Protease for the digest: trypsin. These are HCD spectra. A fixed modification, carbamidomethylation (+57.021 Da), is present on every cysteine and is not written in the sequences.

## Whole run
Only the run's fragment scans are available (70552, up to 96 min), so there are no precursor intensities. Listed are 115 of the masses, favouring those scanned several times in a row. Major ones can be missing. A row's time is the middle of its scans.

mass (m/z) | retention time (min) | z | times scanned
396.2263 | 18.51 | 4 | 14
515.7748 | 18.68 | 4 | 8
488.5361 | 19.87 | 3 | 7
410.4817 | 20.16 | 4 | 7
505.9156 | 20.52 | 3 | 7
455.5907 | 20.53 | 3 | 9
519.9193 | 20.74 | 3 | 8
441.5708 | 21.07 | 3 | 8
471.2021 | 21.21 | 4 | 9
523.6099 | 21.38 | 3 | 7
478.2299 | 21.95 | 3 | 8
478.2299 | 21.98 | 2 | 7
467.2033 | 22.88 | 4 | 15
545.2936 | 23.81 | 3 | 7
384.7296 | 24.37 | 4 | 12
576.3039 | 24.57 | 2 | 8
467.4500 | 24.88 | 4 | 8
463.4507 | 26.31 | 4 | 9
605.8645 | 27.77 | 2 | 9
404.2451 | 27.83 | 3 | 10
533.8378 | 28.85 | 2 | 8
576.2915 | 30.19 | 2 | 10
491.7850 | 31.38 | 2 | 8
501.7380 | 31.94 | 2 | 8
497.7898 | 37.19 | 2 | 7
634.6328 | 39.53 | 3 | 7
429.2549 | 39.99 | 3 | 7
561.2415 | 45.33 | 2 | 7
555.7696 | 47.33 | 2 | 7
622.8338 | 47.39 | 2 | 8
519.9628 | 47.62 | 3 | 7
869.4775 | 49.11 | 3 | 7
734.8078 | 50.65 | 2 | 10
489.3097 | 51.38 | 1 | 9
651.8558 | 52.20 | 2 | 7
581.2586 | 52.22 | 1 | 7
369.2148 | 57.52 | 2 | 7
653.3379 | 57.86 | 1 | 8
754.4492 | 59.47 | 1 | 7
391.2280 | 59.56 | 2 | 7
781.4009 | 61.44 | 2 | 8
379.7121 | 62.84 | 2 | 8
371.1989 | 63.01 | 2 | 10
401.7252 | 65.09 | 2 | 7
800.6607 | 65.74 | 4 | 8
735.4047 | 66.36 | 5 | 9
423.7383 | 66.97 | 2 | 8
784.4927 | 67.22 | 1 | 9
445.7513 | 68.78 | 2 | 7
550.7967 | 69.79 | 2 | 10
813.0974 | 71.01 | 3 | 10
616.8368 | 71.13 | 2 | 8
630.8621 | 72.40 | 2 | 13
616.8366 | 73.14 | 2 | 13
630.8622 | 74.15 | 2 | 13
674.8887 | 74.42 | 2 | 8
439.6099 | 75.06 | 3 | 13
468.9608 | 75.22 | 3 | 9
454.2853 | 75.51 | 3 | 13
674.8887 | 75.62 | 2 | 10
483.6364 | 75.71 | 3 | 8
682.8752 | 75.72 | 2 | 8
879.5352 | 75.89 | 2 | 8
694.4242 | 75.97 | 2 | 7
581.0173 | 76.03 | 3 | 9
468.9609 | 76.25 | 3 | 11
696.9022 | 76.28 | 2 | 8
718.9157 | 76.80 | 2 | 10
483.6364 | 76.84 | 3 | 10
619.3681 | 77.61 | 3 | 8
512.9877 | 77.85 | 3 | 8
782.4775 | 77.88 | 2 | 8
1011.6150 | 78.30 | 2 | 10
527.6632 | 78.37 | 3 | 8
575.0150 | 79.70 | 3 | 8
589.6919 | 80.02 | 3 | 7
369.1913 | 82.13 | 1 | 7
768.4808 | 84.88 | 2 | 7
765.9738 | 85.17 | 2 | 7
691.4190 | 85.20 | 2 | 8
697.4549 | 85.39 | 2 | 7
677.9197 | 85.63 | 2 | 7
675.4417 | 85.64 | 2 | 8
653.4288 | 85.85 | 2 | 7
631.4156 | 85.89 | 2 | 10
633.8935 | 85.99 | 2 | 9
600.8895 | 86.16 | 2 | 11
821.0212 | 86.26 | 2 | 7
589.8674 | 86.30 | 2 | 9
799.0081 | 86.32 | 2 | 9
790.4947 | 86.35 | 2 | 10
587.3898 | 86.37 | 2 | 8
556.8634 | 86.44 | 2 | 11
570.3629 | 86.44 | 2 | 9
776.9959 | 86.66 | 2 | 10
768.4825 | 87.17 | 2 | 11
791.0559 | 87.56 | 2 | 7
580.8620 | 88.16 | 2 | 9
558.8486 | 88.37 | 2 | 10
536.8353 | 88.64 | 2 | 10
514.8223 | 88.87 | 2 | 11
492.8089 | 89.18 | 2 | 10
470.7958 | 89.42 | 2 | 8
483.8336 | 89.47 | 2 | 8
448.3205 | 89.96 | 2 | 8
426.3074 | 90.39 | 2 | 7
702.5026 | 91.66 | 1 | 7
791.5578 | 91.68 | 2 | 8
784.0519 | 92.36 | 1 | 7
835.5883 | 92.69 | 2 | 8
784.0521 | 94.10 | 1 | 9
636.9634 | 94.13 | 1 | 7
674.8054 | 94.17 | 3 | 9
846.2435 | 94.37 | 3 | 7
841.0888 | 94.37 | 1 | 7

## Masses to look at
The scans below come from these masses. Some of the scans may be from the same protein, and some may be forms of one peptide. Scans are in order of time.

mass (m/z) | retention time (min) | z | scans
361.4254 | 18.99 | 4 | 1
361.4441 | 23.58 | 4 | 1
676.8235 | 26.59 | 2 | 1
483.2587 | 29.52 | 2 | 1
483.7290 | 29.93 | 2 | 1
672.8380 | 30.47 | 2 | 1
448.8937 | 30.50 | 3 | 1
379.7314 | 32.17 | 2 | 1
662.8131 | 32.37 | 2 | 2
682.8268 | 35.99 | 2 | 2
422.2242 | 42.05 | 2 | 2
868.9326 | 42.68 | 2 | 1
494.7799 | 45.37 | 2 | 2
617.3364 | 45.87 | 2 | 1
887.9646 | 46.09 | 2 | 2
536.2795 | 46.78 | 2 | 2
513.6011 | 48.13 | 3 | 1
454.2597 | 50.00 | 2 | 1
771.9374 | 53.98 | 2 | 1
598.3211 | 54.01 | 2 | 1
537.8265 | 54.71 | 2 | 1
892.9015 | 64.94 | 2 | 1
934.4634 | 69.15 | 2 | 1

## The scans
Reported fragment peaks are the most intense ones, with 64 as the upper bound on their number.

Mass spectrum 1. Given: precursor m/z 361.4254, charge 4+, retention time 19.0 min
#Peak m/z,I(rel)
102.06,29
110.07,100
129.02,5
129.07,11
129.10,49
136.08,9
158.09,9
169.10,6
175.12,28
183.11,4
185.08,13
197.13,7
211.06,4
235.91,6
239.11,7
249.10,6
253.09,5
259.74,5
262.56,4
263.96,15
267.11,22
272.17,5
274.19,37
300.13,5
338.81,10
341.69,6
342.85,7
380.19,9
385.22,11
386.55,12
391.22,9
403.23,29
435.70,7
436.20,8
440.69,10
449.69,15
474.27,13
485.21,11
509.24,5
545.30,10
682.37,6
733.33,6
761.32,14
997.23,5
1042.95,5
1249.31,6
Shortlist:
#1 HELEDHHAAEVR (99%)
Peak labels:
102.06,imm(E)
110.07,imm(H)
158.09,y1-NH3
175.12,y1
239.11,a2
249.10,b2-H2O
253.09,DH internal
267.11,b2
274.19,y2
300.13,b7(3+)
341.69,y6(2+)
380.19,b3
385.22,y3-H2O
403.23,y3
440.69,b7-H2O(2+)
449.69,b7(2+)
474.27,y4
485.21,b8(2+)
509.24,b4
545.30,y5
682.37,y6
733.33,a6
761.32,b6

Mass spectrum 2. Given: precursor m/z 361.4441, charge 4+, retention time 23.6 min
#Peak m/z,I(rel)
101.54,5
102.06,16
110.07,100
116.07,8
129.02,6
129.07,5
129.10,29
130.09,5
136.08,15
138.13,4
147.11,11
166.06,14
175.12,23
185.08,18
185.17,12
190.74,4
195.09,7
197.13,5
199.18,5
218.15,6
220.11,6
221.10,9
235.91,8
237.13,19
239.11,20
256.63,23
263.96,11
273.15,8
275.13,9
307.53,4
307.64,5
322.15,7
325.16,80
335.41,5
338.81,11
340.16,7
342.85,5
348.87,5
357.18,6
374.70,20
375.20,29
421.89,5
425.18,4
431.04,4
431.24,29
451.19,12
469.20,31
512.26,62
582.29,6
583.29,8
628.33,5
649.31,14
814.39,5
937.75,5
Shortlist:
#1 HTTEILVHHAER (99%)
Peak labels:
102.06,imm(E)
110.07,imm(H)
175.12,y1
221.10,b2-H2O
237.13,VH internal
239.11,b2
256.63,y4(2+)
275.13,HH internal
322.15,b3-H2O
325.16,y5(2+)
340.16,b3
357.18,precursor-NH3(4+)
374.70,y6(2+)
375.20,y3
431.24,y7(2+)
451.19,b4-H2O
469.20,b4
512.26,y4
582.29,b5
649.31,y5

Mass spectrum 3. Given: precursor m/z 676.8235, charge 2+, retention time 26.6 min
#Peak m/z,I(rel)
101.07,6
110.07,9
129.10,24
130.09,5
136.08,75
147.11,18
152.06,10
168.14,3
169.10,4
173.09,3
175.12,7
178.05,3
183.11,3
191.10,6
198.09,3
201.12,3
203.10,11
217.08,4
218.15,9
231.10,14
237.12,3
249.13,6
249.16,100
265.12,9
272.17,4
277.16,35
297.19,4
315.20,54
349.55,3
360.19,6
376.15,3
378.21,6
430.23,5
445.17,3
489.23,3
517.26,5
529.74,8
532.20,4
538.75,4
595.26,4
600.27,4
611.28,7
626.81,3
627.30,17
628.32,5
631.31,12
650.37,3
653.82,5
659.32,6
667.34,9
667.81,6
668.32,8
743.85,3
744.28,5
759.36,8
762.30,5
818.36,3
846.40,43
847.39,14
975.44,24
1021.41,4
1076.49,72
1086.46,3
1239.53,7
Shortlist:
#1 LYTESQNSDPAK (99%)
Peak labels:
101.07,imm(Q)
129.10,y1-H2O
130.09,y1-NH3
136.08,imm(Y)
147.11,y1
169.10,PA internal
201.12,y2-NH3
203.10,TE-CO internal
217.08,ES internal
218.15,y2
231.10,TE internal
237.12,YT-CO internal
249.16,a2
265.12,YT internal
277.16,b2
297.19,y3-H2O
315.20,y3
360.19,b3-H2O
378.21,b3
430.23,y4
445.17,QNSD internal
489.23,b4-H2O
517.26,y5
529.74,y10-H2O(2+)
538.75,y10(2+)
611.28,y11-H2O(2+)
631.31,y6
667.81,precursor-H2O(2+)
759.36,y7
846.40,y8
975.44,y9
1021.41,b9-NH3
1076.49,y10

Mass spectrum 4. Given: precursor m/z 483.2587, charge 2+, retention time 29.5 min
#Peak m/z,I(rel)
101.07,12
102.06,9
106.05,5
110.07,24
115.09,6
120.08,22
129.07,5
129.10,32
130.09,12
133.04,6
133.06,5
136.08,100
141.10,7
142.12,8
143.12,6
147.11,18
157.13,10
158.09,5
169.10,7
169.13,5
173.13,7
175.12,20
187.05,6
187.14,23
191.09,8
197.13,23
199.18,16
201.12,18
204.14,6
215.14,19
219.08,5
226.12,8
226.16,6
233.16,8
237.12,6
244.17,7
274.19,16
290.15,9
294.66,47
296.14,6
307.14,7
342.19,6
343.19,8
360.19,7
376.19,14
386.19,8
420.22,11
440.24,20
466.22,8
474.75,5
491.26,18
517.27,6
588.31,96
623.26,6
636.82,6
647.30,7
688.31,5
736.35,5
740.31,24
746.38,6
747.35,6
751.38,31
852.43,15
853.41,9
Shortlist:
#1 ITYPASTGR (99%)
Peak labels:
136.08,imm(Y)
141.10,PA-CO internal
158.09,y1-NH3
169.10,PA internal
175.12,y1
187.14,a2
197.13,b2-H2O
215.14,b2
294.66,y6(2+)
360.19,b3-H2O
376.19,y7(2+)
420.22,y4
474.75,precursor-NH3(2+)
491.26,y5
588.31,y6
751.38,y7
852.43,y8

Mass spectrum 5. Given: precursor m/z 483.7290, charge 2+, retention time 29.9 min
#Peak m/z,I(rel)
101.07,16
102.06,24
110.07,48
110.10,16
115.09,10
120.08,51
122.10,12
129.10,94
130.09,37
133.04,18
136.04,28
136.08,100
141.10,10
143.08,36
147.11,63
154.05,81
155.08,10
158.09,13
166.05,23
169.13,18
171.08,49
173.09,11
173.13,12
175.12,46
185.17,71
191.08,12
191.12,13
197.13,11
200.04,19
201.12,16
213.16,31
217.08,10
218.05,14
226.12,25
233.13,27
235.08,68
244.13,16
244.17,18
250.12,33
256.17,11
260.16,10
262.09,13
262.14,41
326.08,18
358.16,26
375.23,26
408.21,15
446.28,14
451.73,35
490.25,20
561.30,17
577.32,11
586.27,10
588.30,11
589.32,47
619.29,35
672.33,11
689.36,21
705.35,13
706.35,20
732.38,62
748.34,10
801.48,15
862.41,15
Shortlist:
#1 SM(ox)IEDIDK (99%)
Peak labels:
102.06,imm(E)
129.10,y1-H2O
130.09,y1-NH3
147.11,y1
171.08,b2-CH4SO
235.08,b2
244.13,y2-H2O
262.14,y2
358.16,IED internal
375.23,y3
451.73,precursor-CH4SO(2+)
490.25,y4
619.29,y5
732.38,y6

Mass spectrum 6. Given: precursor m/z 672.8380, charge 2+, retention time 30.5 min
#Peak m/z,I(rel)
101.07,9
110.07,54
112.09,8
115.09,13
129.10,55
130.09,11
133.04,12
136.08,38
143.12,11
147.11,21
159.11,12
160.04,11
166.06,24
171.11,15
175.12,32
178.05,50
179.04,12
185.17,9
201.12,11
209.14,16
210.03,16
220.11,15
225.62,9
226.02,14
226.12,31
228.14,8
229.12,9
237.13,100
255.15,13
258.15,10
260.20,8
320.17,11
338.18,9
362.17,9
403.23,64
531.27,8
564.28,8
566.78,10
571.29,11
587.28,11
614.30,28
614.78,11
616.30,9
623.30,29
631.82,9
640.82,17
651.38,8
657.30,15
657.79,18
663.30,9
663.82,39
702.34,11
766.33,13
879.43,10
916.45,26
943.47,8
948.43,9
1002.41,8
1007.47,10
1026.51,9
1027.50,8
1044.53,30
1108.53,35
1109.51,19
Shortlist:
#1 VHTQLSDEM(ox)IR (99%)
Peak labels:
101.07,imm(Q)
110.07,imm(H)
112.09,imm(R-NH3)
175.12,y1
209.14,a2
237.13,b2
320.17,b3-H2O
338.18,b3
564.28,y4
614.30,y10-H2O(2+)
614.78,y10-NH3(2+)
623.30,y10(2+)
663.82,precursor-H2O(2+)
702.34,y6-CH4SO
766.33,y6
879.43,y7
1007.47,y8
1044.53,y9-CH4SO
1108.53,y9

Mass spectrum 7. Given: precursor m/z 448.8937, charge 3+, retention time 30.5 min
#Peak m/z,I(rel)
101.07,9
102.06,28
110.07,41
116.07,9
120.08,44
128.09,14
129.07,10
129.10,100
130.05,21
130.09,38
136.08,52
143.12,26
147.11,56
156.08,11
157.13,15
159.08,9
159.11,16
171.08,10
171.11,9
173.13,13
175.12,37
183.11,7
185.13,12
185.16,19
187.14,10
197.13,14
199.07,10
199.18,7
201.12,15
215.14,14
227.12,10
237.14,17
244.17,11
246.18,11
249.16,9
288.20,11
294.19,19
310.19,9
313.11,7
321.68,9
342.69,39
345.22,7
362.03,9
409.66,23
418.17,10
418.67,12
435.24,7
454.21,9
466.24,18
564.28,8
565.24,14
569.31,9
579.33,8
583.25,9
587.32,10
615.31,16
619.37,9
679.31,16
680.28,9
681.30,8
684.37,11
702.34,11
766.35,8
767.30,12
Same neutral mass as scan 6, at another charge and at about the same time. The peaks in common include that scan's b2, y1, y4 and y6.
Shortlist:
#1 VHTQLSDEM(ox)IR (99%)
Peak labels:
101.07,imm(Q)
102.06,imm(E)
110.07,imm(H)
175.12,y1
237.14,b2
288.20,y2
310.19,a3
435.24,y3
466.24,b4
564.28,y4
579.33,b5
615.31,y5-CH4SO
679.31,y5
702.34,y6-CH4SO
766.35,y6

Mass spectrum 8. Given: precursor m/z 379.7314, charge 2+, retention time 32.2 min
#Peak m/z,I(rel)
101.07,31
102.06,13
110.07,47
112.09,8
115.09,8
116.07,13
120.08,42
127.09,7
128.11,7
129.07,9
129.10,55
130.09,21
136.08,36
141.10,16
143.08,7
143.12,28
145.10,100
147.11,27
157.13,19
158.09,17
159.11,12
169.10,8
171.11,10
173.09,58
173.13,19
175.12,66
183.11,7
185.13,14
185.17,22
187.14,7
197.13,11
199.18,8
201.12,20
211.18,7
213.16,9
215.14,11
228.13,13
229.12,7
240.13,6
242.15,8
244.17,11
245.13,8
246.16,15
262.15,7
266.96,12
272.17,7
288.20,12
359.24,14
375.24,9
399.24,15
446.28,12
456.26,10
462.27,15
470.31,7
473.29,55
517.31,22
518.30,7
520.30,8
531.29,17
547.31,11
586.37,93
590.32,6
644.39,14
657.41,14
Shortlist:
#1 TALGLQR (40%)
#2 VAATQLR (10%)
More than one sequence is compatible with the scan.
Peak labels, taking the likeliest candidate:
101.07,imm(Q)
112.09,imm(R-NH3)
145.10,a2
158.09,y1-NH3
173.09,b2
175.12,y1
242.15,ALG internal
399.24,y3-NH3
456.26,y4-NH3
473.29,y4
586.37,y5
657.41,y6

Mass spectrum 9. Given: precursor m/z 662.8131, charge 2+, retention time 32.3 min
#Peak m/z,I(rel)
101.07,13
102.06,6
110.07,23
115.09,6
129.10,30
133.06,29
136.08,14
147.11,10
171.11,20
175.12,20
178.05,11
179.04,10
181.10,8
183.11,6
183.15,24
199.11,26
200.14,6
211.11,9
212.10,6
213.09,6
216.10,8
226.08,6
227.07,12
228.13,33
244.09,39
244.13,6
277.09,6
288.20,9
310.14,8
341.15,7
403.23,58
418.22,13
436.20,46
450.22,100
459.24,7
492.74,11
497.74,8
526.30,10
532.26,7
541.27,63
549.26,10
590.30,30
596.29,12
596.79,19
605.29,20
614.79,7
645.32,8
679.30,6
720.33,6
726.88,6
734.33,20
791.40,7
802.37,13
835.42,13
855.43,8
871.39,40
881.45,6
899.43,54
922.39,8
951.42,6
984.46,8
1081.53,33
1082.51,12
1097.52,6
Shortlist:
#1 DQPIHESDLRD (99%)
Peak labels:
101.07,imm(Q)
102.06,imm(E)
110.07,imm(H)
216.10,a2
226.08,b2-H2O
227.07,b2-NH3
244.09,b2
341.15,b3
403.23,y3
436.20,y7(2+)
492.74,y8(2+)
532.26,y9-H2O(2+)
541.27,y9(2+)
596.29,b10(2+)
596.79,y10-NH3(2+)
605.29,y5
679.30,PIHESD internal
720.33,b6
734.33,y6
871.39,y7
922.39,b8
984.46,y8
1081.53,y9

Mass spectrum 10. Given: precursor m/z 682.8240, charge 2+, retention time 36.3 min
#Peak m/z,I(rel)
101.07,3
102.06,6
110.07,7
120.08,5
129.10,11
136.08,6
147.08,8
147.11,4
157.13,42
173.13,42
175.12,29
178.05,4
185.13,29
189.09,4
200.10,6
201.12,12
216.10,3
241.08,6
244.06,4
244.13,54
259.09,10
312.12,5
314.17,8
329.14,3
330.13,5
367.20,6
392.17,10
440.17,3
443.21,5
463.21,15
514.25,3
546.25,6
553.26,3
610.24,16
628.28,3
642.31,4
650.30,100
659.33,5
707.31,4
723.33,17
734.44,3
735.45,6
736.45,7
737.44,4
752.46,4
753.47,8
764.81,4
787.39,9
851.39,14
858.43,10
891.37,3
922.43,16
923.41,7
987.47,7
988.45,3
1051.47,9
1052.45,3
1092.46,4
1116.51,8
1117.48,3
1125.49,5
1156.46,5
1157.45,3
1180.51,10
Shortlist:
#1 AIEEAQLM(ox)AGCR (99%)
Peak labels:
101.07,imm(Q)
102.06,imm(E)
157.13,a2
175.12,y1
185.13,b2
312.12,EEA-H2O internal
314.17,b3
330.13,EEA internal
392.17,y3
443.21,b4
463.21,y4
514.25,b5
546.25,y5-CH4SO
610.24,y5
642.31,b6
659.33,y6-CH4SO
723.33,y6
787.39,y7-CH4SO
851.39,y7
858.43,y8-CH4SO
922.43,y8
987.47,y9-CH4SO
1051.47,y9
1116.51,y10-CH4SO
1180.51,y10

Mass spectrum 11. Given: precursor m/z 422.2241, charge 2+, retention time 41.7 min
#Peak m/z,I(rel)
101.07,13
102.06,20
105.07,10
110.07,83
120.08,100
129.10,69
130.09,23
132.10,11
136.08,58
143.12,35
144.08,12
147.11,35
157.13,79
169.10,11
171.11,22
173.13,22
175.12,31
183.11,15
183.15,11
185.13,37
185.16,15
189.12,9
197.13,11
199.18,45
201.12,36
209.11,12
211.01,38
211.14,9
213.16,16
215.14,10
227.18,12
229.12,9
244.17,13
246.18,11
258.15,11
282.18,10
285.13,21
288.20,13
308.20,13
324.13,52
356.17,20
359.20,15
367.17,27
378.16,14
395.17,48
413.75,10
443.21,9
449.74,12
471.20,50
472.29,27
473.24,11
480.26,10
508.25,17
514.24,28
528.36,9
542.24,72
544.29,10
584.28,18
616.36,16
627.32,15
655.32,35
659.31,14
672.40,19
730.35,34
Shortlist:
#1 IADAHFIG (90%)
Peak labels:
110.07,imm(H)
120.08,imm(F)
157.13,a2
171.11,y2-H2O
185.13,b2
189.12,y2
324.13,DAH internal
356.17,AHF internal
395.17,ADAH internal
471.20,DAHF internal
508.25,b5
544.29,y5
627.32,a6
655.32,b6
659.31,y6
730.35,y7

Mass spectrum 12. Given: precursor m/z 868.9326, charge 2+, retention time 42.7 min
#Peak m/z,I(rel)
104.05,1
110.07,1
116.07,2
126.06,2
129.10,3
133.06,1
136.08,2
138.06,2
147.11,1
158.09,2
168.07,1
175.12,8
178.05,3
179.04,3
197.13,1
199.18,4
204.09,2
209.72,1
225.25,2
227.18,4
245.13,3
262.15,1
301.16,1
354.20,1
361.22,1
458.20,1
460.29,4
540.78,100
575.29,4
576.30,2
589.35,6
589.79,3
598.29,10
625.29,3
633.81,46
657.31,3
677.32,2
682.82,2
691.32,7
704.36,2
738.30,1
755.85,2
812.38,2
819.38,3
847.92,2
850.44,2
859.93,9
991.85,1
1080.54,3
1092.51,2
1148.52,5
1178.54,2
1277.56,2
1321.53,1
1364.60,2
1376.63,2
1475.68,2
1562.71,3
Shortlist:
#1 ILEDAN(deam)GYRDEVVSR (99%)
Peak labels:
136.08,imm(Y)
158.09,y1-NH3
175.12,y1
199.18,a2
227.18,b2
245.13,y2-NH3
262.15,y2
361.22,y3
460.29,y4
540.78,y9(2+)
589.79,y10-NH3(2+)
598.29,y10(2+)
625.29,y11-NH3(2+)
633.81,y11(2+)
657.31,b6
691.32,y12(2+)
704.36,y6
755.85,y13(2+)
812.38,y14(2+)
859.93,precursor-H2O(2+)
1080.54,y9
1148.52,b10
1178.54,y10-NH3
1277.56,b11
1364.60,y12-NH3
1376.63,b12
1475.68,b13
1562.71,b14

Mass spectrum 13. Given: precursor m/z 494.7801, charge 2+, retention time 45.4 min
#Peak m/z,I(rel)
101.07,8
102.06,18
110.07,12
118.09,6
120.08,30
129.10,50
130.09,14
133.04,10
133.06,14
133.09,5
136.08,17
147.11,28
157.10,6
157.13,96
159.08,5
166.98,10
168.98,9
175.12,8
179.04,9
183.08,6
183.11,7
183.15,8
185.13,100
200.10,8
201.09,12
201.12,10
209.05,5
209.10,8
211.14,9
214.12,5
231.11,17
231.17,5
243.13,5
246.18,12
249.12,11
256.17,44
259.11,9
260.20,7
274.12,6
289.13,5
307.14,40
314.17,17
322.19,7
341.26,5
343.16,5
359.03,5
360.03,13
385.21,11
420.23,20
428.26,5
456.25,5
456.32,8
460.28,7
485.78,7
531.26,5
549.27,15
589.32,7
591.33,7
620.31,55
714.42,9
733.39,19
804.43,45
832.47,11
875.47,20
Shortlist:
#1 LAAIAELCK (99%)
Peak labels:
102.06,imm(E)
129.10,y1-H2O
130.09,y1-NH3
133.04,imm(C(cam))
147.11,y1
157.13,a2
183.08,AE-H2O internal
185.13,b2
201.09,AE internal
243.13,EL internal
256.17,b3
274.12,LC internal
289.13,y2-H2O
307.14,y2
314.17,IAE internal
385.21,AIAE internal
420.23,y3
485.78,precursor-H2O(2+)
531.26,y4-H2O
549.27,y4
620.31,y5
733.39,y6
804.43,y7
875.47,y8

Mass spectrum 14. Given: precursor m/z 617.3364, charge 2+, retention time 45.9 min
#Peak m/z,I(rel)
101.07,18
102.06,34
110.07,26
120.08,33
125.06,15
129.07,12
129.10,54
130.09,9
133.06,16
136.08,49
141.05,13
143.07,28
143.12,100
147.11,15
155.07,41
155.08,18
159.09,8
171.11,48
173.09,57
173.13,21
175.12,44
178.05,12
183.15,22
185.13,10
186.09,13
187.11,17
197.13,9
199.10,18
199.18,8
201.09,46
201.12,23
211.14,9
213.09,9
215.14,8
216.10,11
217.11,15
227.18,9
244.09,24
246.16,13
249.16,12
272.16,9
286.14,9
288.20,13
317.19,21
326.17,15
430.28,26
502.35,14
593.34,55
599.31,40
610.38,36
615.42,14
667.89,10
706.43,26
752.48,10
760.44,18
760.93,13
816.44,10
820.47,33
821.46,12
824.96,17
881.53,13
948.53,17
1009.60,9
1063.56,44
Shortlist:
#1 AVDQNLYLAAR (99%)
Peak labels:
101.07,imm(Q)
136.08,imm(Y)
143.12,a2
171.11,b2
175.12,y1
246.16,y2
286.14,b3
317.19,y3
430.28,y4
593.34,y5
706.43,y6
820.47,y7
948.53,y8
1063.56,y9

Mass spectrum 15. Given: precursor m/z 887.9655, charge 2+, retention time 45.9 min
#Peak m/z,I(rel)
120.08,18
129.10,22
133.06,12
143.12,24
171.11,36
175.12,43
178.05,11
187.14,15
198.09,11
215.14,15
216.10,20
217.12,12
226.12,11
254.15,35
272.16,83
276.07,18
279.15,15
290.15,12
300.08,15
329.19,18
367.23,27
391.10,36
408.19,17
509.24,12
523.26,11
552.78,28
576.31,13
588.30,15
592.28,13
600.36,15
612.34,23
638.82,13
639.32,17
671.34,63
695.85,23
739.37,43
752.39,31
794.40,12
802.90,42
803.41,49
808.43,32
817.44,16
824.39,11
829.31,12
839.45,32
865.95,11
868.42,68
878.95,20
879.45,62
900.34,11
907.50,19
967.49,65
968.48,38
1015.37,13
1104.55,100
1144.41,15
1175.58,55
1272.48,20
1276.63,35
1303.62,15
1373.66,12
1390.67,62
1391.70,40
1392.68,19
Shortlist:
#1 AVRAPEDQ(deam)VQAHPSIR (35%)
Peak labels:
143.12,a2
171.11,b2
175.12,y1
739.37,b7
794.40,y14-NH3(2+)
802.90,y14(2+)
808.43,y7
868.42,b8
878.95,precursor-H2O(2+)
879.45,precursor-NH3(2+)
907.50,y8
967.49,b9
1303.62,b12

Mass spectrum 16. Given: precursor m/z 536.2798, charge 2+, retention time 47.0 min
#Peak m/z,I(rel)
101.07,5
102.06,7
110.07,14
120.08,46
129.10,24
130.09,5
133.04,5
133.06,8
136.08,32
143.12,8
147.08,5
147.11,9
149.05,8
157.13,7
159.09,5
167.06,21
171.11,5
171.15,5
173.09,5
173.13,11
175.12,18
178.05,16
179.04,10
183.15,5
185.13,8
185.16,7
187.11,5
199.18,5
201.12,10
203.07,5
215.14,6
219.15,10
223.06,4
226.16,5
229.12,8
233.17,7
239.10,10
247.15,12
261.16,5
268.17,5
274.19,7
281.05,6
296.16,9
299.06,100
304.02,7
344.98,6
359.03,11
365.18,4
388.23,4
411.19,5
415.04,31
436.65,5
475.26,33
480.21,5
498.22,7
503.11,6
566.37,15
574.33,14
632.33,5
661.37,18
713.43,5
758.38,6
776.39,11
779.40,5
Shortlist:
#1 (pyro)-QALDSVSNVR (99%)
Peak labels:
101.07,imm(Q)
175.12,y1
268.17,a3
274.19,y2
296.16,b3
388.23,y3
411.19,b4
475.26,y4
480.21,b5-H2O
498.22,b5
574.33,y5
661.37,y6
758.38,y7-H2O
776.39,y7

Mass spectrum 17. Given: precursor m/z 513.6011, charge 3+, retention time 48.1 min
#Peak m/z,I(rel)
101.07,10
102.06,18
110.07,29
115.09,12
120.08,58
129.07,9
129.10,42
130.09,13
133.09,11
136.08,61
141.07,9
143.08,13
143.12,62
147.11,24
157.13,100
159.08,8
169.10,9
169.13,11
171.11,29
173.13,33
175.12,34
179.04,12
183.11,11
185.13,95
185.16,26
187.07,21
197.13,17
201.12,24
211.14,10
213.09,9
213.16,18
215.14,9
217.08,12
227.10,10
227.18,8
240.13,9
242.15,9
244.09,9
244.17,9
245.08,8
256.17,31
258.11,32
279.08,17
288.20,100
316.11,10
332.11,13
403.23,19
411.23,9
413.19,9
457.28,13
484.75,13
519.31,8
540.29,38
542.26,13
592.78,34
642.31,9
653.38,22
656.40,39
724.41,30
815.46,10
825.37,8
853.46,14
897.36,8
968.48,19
Shortlist:
#1 LAAVTDDEALHDLR (99%)
Peak labels:
102.06,imm(E)
110.07,imm(H)
115.09,AA-CO internal
143.08,AA internal
143.12,AV-CO internal
157.13,a2
171.11,AV internal
173.13,VT-CO internal
175.12,y1
183.11,VT-H2O internal
185.13,b2
201.12,VT internal
217.08,TD internal
242.15,AAV internal
245.08,DE internal
256.17,b3
288.20,y2
316.11,DEA internal
332.11,TDD internal
403.23,y3
484.75,y8(2+)
540.29,y4
542.26,y9(2+)
592.78,y10(2+)
642.31,y11(2+)
653.38,y5
724.41,y6
853.46,y7
968.48,y8

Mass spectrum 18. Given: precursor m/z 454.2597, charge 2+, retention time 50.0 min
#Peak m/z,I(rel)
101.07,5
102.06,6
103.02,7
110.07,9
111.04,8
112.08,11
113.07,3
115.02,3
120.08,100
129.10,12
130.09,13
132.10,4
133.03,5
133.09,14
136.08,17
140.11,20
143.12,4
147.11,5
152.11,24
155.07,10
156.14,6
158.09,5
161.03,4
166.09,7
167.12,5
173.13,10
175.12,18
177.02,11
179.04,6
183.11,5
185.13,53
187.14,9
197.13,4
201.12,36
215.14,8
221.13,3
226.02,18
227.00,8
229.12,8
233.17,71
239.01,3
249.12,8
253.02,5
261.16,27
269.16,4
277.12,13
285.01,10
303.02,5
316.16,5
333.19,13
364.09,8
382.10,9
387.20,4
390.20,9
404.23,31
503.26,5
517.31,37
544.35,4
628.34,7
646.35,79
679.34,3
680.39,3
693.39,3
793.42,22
Shortlist:
#1 LFELAGTR with an M+1 precursor (99%)
Peak labels:
102.06,imm(E)
120.08,imm(F)
158.09,y1-NH3
175.12,y1
185.13,LA internal
233.17,a2
249.12,FE-CO internal
261.16,b2
277.12,FE internal
316.16,y3-NH3
333.19,y3
387.20,y4-NH3
390.20,b3
404.23,y4
517.31,y5
628.34,y6-H2O
646.35,y6
793.42,y7

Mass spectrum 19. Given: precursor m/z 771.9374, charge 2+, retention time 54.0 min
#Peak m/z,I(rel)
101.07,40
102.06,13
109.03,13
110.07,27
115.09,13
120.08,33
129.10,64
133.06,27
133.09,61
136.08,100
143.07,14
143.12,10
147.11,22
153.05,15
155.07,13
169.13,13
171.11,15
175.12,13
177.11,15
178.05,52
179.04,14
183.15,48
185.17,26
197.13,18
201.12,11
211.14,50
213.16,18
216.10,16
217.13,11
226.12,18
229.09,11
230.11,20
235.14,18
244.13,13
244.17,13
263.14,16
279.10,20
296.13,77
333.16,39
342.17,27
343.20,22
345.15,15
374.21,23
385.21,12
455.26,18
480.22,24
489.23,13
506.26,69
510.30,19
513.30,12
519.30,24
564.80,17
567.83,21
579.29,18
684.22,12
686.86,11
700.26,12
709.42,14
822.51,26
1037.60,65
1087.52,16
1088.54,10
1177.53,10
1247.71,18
Shortlist:
#1 LGVDKPVISQPLYN (99%)
Peak labels:
101.07,imm(Q)
133.06,y1
136.08,imm(Y)
143.12,a2
171.11,b2
279.10,y2-NH3
296.13,y2
343.20,VDK internal
374.21,PLY internal
385.21,b4
489.23,y4-NH3
506.26,y4
510.30,b10-H2O(2+)
513.30,b5
519.30,b10(2+)
567.83,b11(2+)
822.51,b8
1037.60,b10

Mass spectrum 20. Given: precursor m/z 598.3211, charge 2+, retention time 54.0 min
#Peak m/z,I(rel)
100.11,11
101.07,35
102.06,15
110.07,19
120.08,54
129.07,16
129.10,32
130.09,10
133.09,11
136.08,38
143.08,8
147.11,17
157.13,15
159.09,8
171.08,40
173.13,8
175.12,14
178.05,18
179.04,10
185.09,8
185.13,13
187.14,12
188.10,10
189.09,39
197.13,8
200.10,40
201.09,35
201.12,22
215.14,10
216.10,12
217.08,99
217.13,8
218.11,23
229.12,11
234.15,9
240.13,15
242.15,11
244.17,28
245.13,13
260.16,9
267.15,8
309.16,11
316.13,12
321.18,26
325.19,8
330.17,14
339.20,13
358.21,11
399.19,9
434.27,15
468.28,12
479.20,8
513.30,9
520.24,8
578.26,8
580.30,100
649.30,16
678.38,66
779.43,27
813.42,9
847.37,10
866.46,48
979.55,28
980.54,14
Shortlist:
#1 TDLSTPFLSSK (90%)
Peak labels:
120.08,imm(F)
129.10,y1-H2O
130.09,y1-NH3
147.11,y1
189.09,a2
217.08,b2
234.15,y2
321.18,y3
330.17,b3
358.21,PFL internal
399.19,b4-H2O
434.27,y4
678.38,y6
779.43,y7
866.46,y8
979.55,y9

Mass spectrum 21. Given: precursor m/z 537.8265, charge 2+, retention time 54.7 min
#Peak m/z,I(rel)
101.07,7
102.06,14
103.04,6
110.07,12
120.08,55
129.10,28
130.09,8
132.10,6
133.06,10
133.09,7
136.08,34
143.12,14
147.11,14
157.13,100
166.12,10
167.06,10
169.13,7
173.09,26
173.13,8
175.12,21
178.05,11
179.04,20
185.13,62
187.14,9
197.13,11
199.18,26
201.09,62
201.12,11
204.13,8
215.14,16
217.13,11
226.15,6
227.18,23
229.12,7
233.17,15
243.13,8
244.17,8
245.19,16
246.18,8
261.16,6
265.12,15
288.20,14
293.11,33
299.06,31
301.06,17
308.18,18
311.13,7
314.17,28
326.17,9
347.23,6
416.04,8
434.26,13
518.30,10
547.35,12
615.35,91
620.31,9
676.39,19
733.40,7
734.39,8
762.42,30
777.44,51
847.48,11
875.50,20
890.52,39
Shortlist:
#1 ALLTELSTVK (99%)
Peak labels:
102.06,imm(E)
129.10,y1-H2O
130.09,y1-NH3
147.11,y1
157.13,a2
185.13,b2
246.18,y2
347.23,y3
434.26,y4
547.35,y5
676.39,y6
777.44,y7
890.52,y8

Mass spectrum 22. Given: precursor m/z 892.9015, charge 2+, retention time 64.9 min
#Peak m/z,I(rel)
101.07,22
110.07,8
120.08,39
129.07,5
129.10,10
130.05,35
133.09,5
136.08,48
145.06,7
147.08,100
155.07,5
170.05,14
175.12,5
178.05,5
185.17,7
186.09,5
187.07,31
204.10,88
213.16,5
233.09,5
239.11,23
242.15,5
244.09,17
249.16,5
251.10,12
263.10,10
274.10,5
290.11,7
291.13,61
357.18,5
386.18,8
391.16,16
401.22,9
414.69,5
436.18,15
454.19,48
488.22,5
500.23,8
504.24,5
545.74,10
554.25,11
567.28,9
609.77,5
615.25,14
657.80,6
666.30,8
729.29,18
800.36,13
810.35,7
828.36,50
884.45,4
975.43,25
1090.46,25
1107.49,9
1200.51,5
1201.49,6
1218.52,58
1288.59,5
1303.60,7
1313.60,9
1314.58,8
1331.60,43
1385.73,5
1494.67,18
Shortlist:
#1 THFNDGGVFDQIYSGQ (99%)
Peak labels:
101.07,imm(Q)
110.07,imm(H)
120.08,imm(F)
129.07,y1-H2O
130.05,y1-NH3
136.08,imm(Y)
145.06,SG internal
147.08,y1
186.09,y2-H2O
187.07,y2-NH3
204.10,y2
233.09,YS-H2O internal
239.11,b2
242.15,QI internal
244.09,DQ internal
251.10,YS internal
263.10,FD internal
274.10,y3-NH3
291.13,y3
357.18,DQI internal
386.18,b3
391.16,FDQ internal
414.69,b8(2+)
436.18,y4-H2O
454.19,y4
488.22,b9(2+)
500.23,b4
504.24,FDQI internal
545.74,b10(2+)
567.28,y5
609.77,b11(2+)
615.25,b5
657.80,b12-NH3(2+)
666.30,b12(2+)
729.29,b7
810.35,y7
828.36,b8
975.43,b9
1090.46,b10
1200.51,b11-H2O
1201.49,b11-NH3
1218.52,b11
1303.60,a12
1313.60,b12-H2O
1314.58,b12-NH3
1331.60,b12
1494.67,b13

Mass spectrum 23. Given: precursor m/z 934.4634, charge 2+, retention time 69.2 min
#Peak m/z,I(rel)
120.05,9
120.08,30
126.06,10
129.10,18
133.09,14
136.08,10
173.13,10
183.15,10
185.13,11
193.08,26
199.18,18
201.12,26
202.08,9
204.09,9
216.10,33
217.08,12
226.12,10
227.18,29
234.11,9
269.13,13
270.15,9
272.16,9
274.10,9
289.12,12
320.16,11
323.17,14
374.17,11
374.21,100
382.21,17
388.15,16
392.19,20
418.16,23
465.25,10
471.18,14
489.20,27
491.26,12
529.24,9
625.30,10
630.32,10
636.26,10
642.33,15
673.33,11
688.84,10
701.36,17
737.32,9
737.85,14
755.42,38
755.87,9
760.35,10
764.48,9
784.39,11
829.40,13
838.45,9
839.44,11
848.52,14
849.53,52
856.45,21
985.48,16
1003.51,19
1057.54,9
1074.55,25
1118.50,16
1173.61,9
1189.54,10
Shortlist:
#1 LIM(ox)PGNITFATNSDAISS (90%)
Peak labels:
120.08,imm(F)
193.08,y2
199.18,a2
227.18,b2
269.13,PGN internal
272.16,AIS internal
274.10,SDA internal
320.16,TFA internal
374.17,ATNS internal
374.21,b3
382.21,PGNI internal
388.15,NSDA internal
418.16,TNSD internal
625.30,b6-NH3
630.32,PGNITF internal
642.33,b6
755.42,b7
838.45,b8-H2O
839.44,b8-NH3
856.45,b8
1003.51,b9
1057.54,b10-NH3
1074.55,b10

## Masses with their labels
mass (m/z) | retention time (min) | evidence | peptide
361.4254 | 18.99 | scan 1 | HELEDHHAAEVR
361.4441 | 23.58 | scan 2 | HTTEILVHHAER
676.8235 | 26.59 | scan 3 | LYTESQNSDPAK
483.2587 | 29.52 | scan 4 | ITYPASTGR
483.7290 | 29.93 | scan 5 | SM(ox)IEDIDK
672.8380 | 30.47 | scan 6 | VHTQLSDEM(ox)IR
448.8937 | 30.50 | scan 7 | VHTQLSDEM(ox)IR
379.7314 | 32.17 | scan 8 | TALGLQR (only a guess)
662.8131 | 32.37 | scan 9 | DQPIHESDLRD
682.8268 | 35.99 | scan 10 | AIEEAQLM(ox)AGCR
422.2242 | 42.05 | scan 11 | IADAHFIG
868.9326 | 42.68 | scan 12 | ILEDAN(deam)GYRDEVVSR
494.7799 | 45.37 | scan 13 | LAAIAELCK
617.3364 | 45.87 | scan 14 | AVDQNLYLAAR
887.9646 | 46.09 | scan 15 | AVRAPEDQ(deam)VQAHPSIR (only a guess)
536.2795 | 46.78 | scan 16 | (pyro)-QALDSVSNVR
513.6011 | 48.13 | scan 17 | LAAVTDDEALHDLR
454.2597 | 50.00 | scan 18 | LFELAGTR with an M+1 precursor
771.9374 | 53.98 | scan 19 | LGVDKPVISQPLYN
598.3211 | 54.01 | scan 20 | TDLSTPFLSSK
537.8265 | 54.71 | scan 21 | ALLTELSTVK
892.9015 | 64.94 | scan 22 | THFNDGGVFDQIYSGQ
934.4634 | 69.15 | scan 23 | LIM(ox)PGNITFATNSDAISS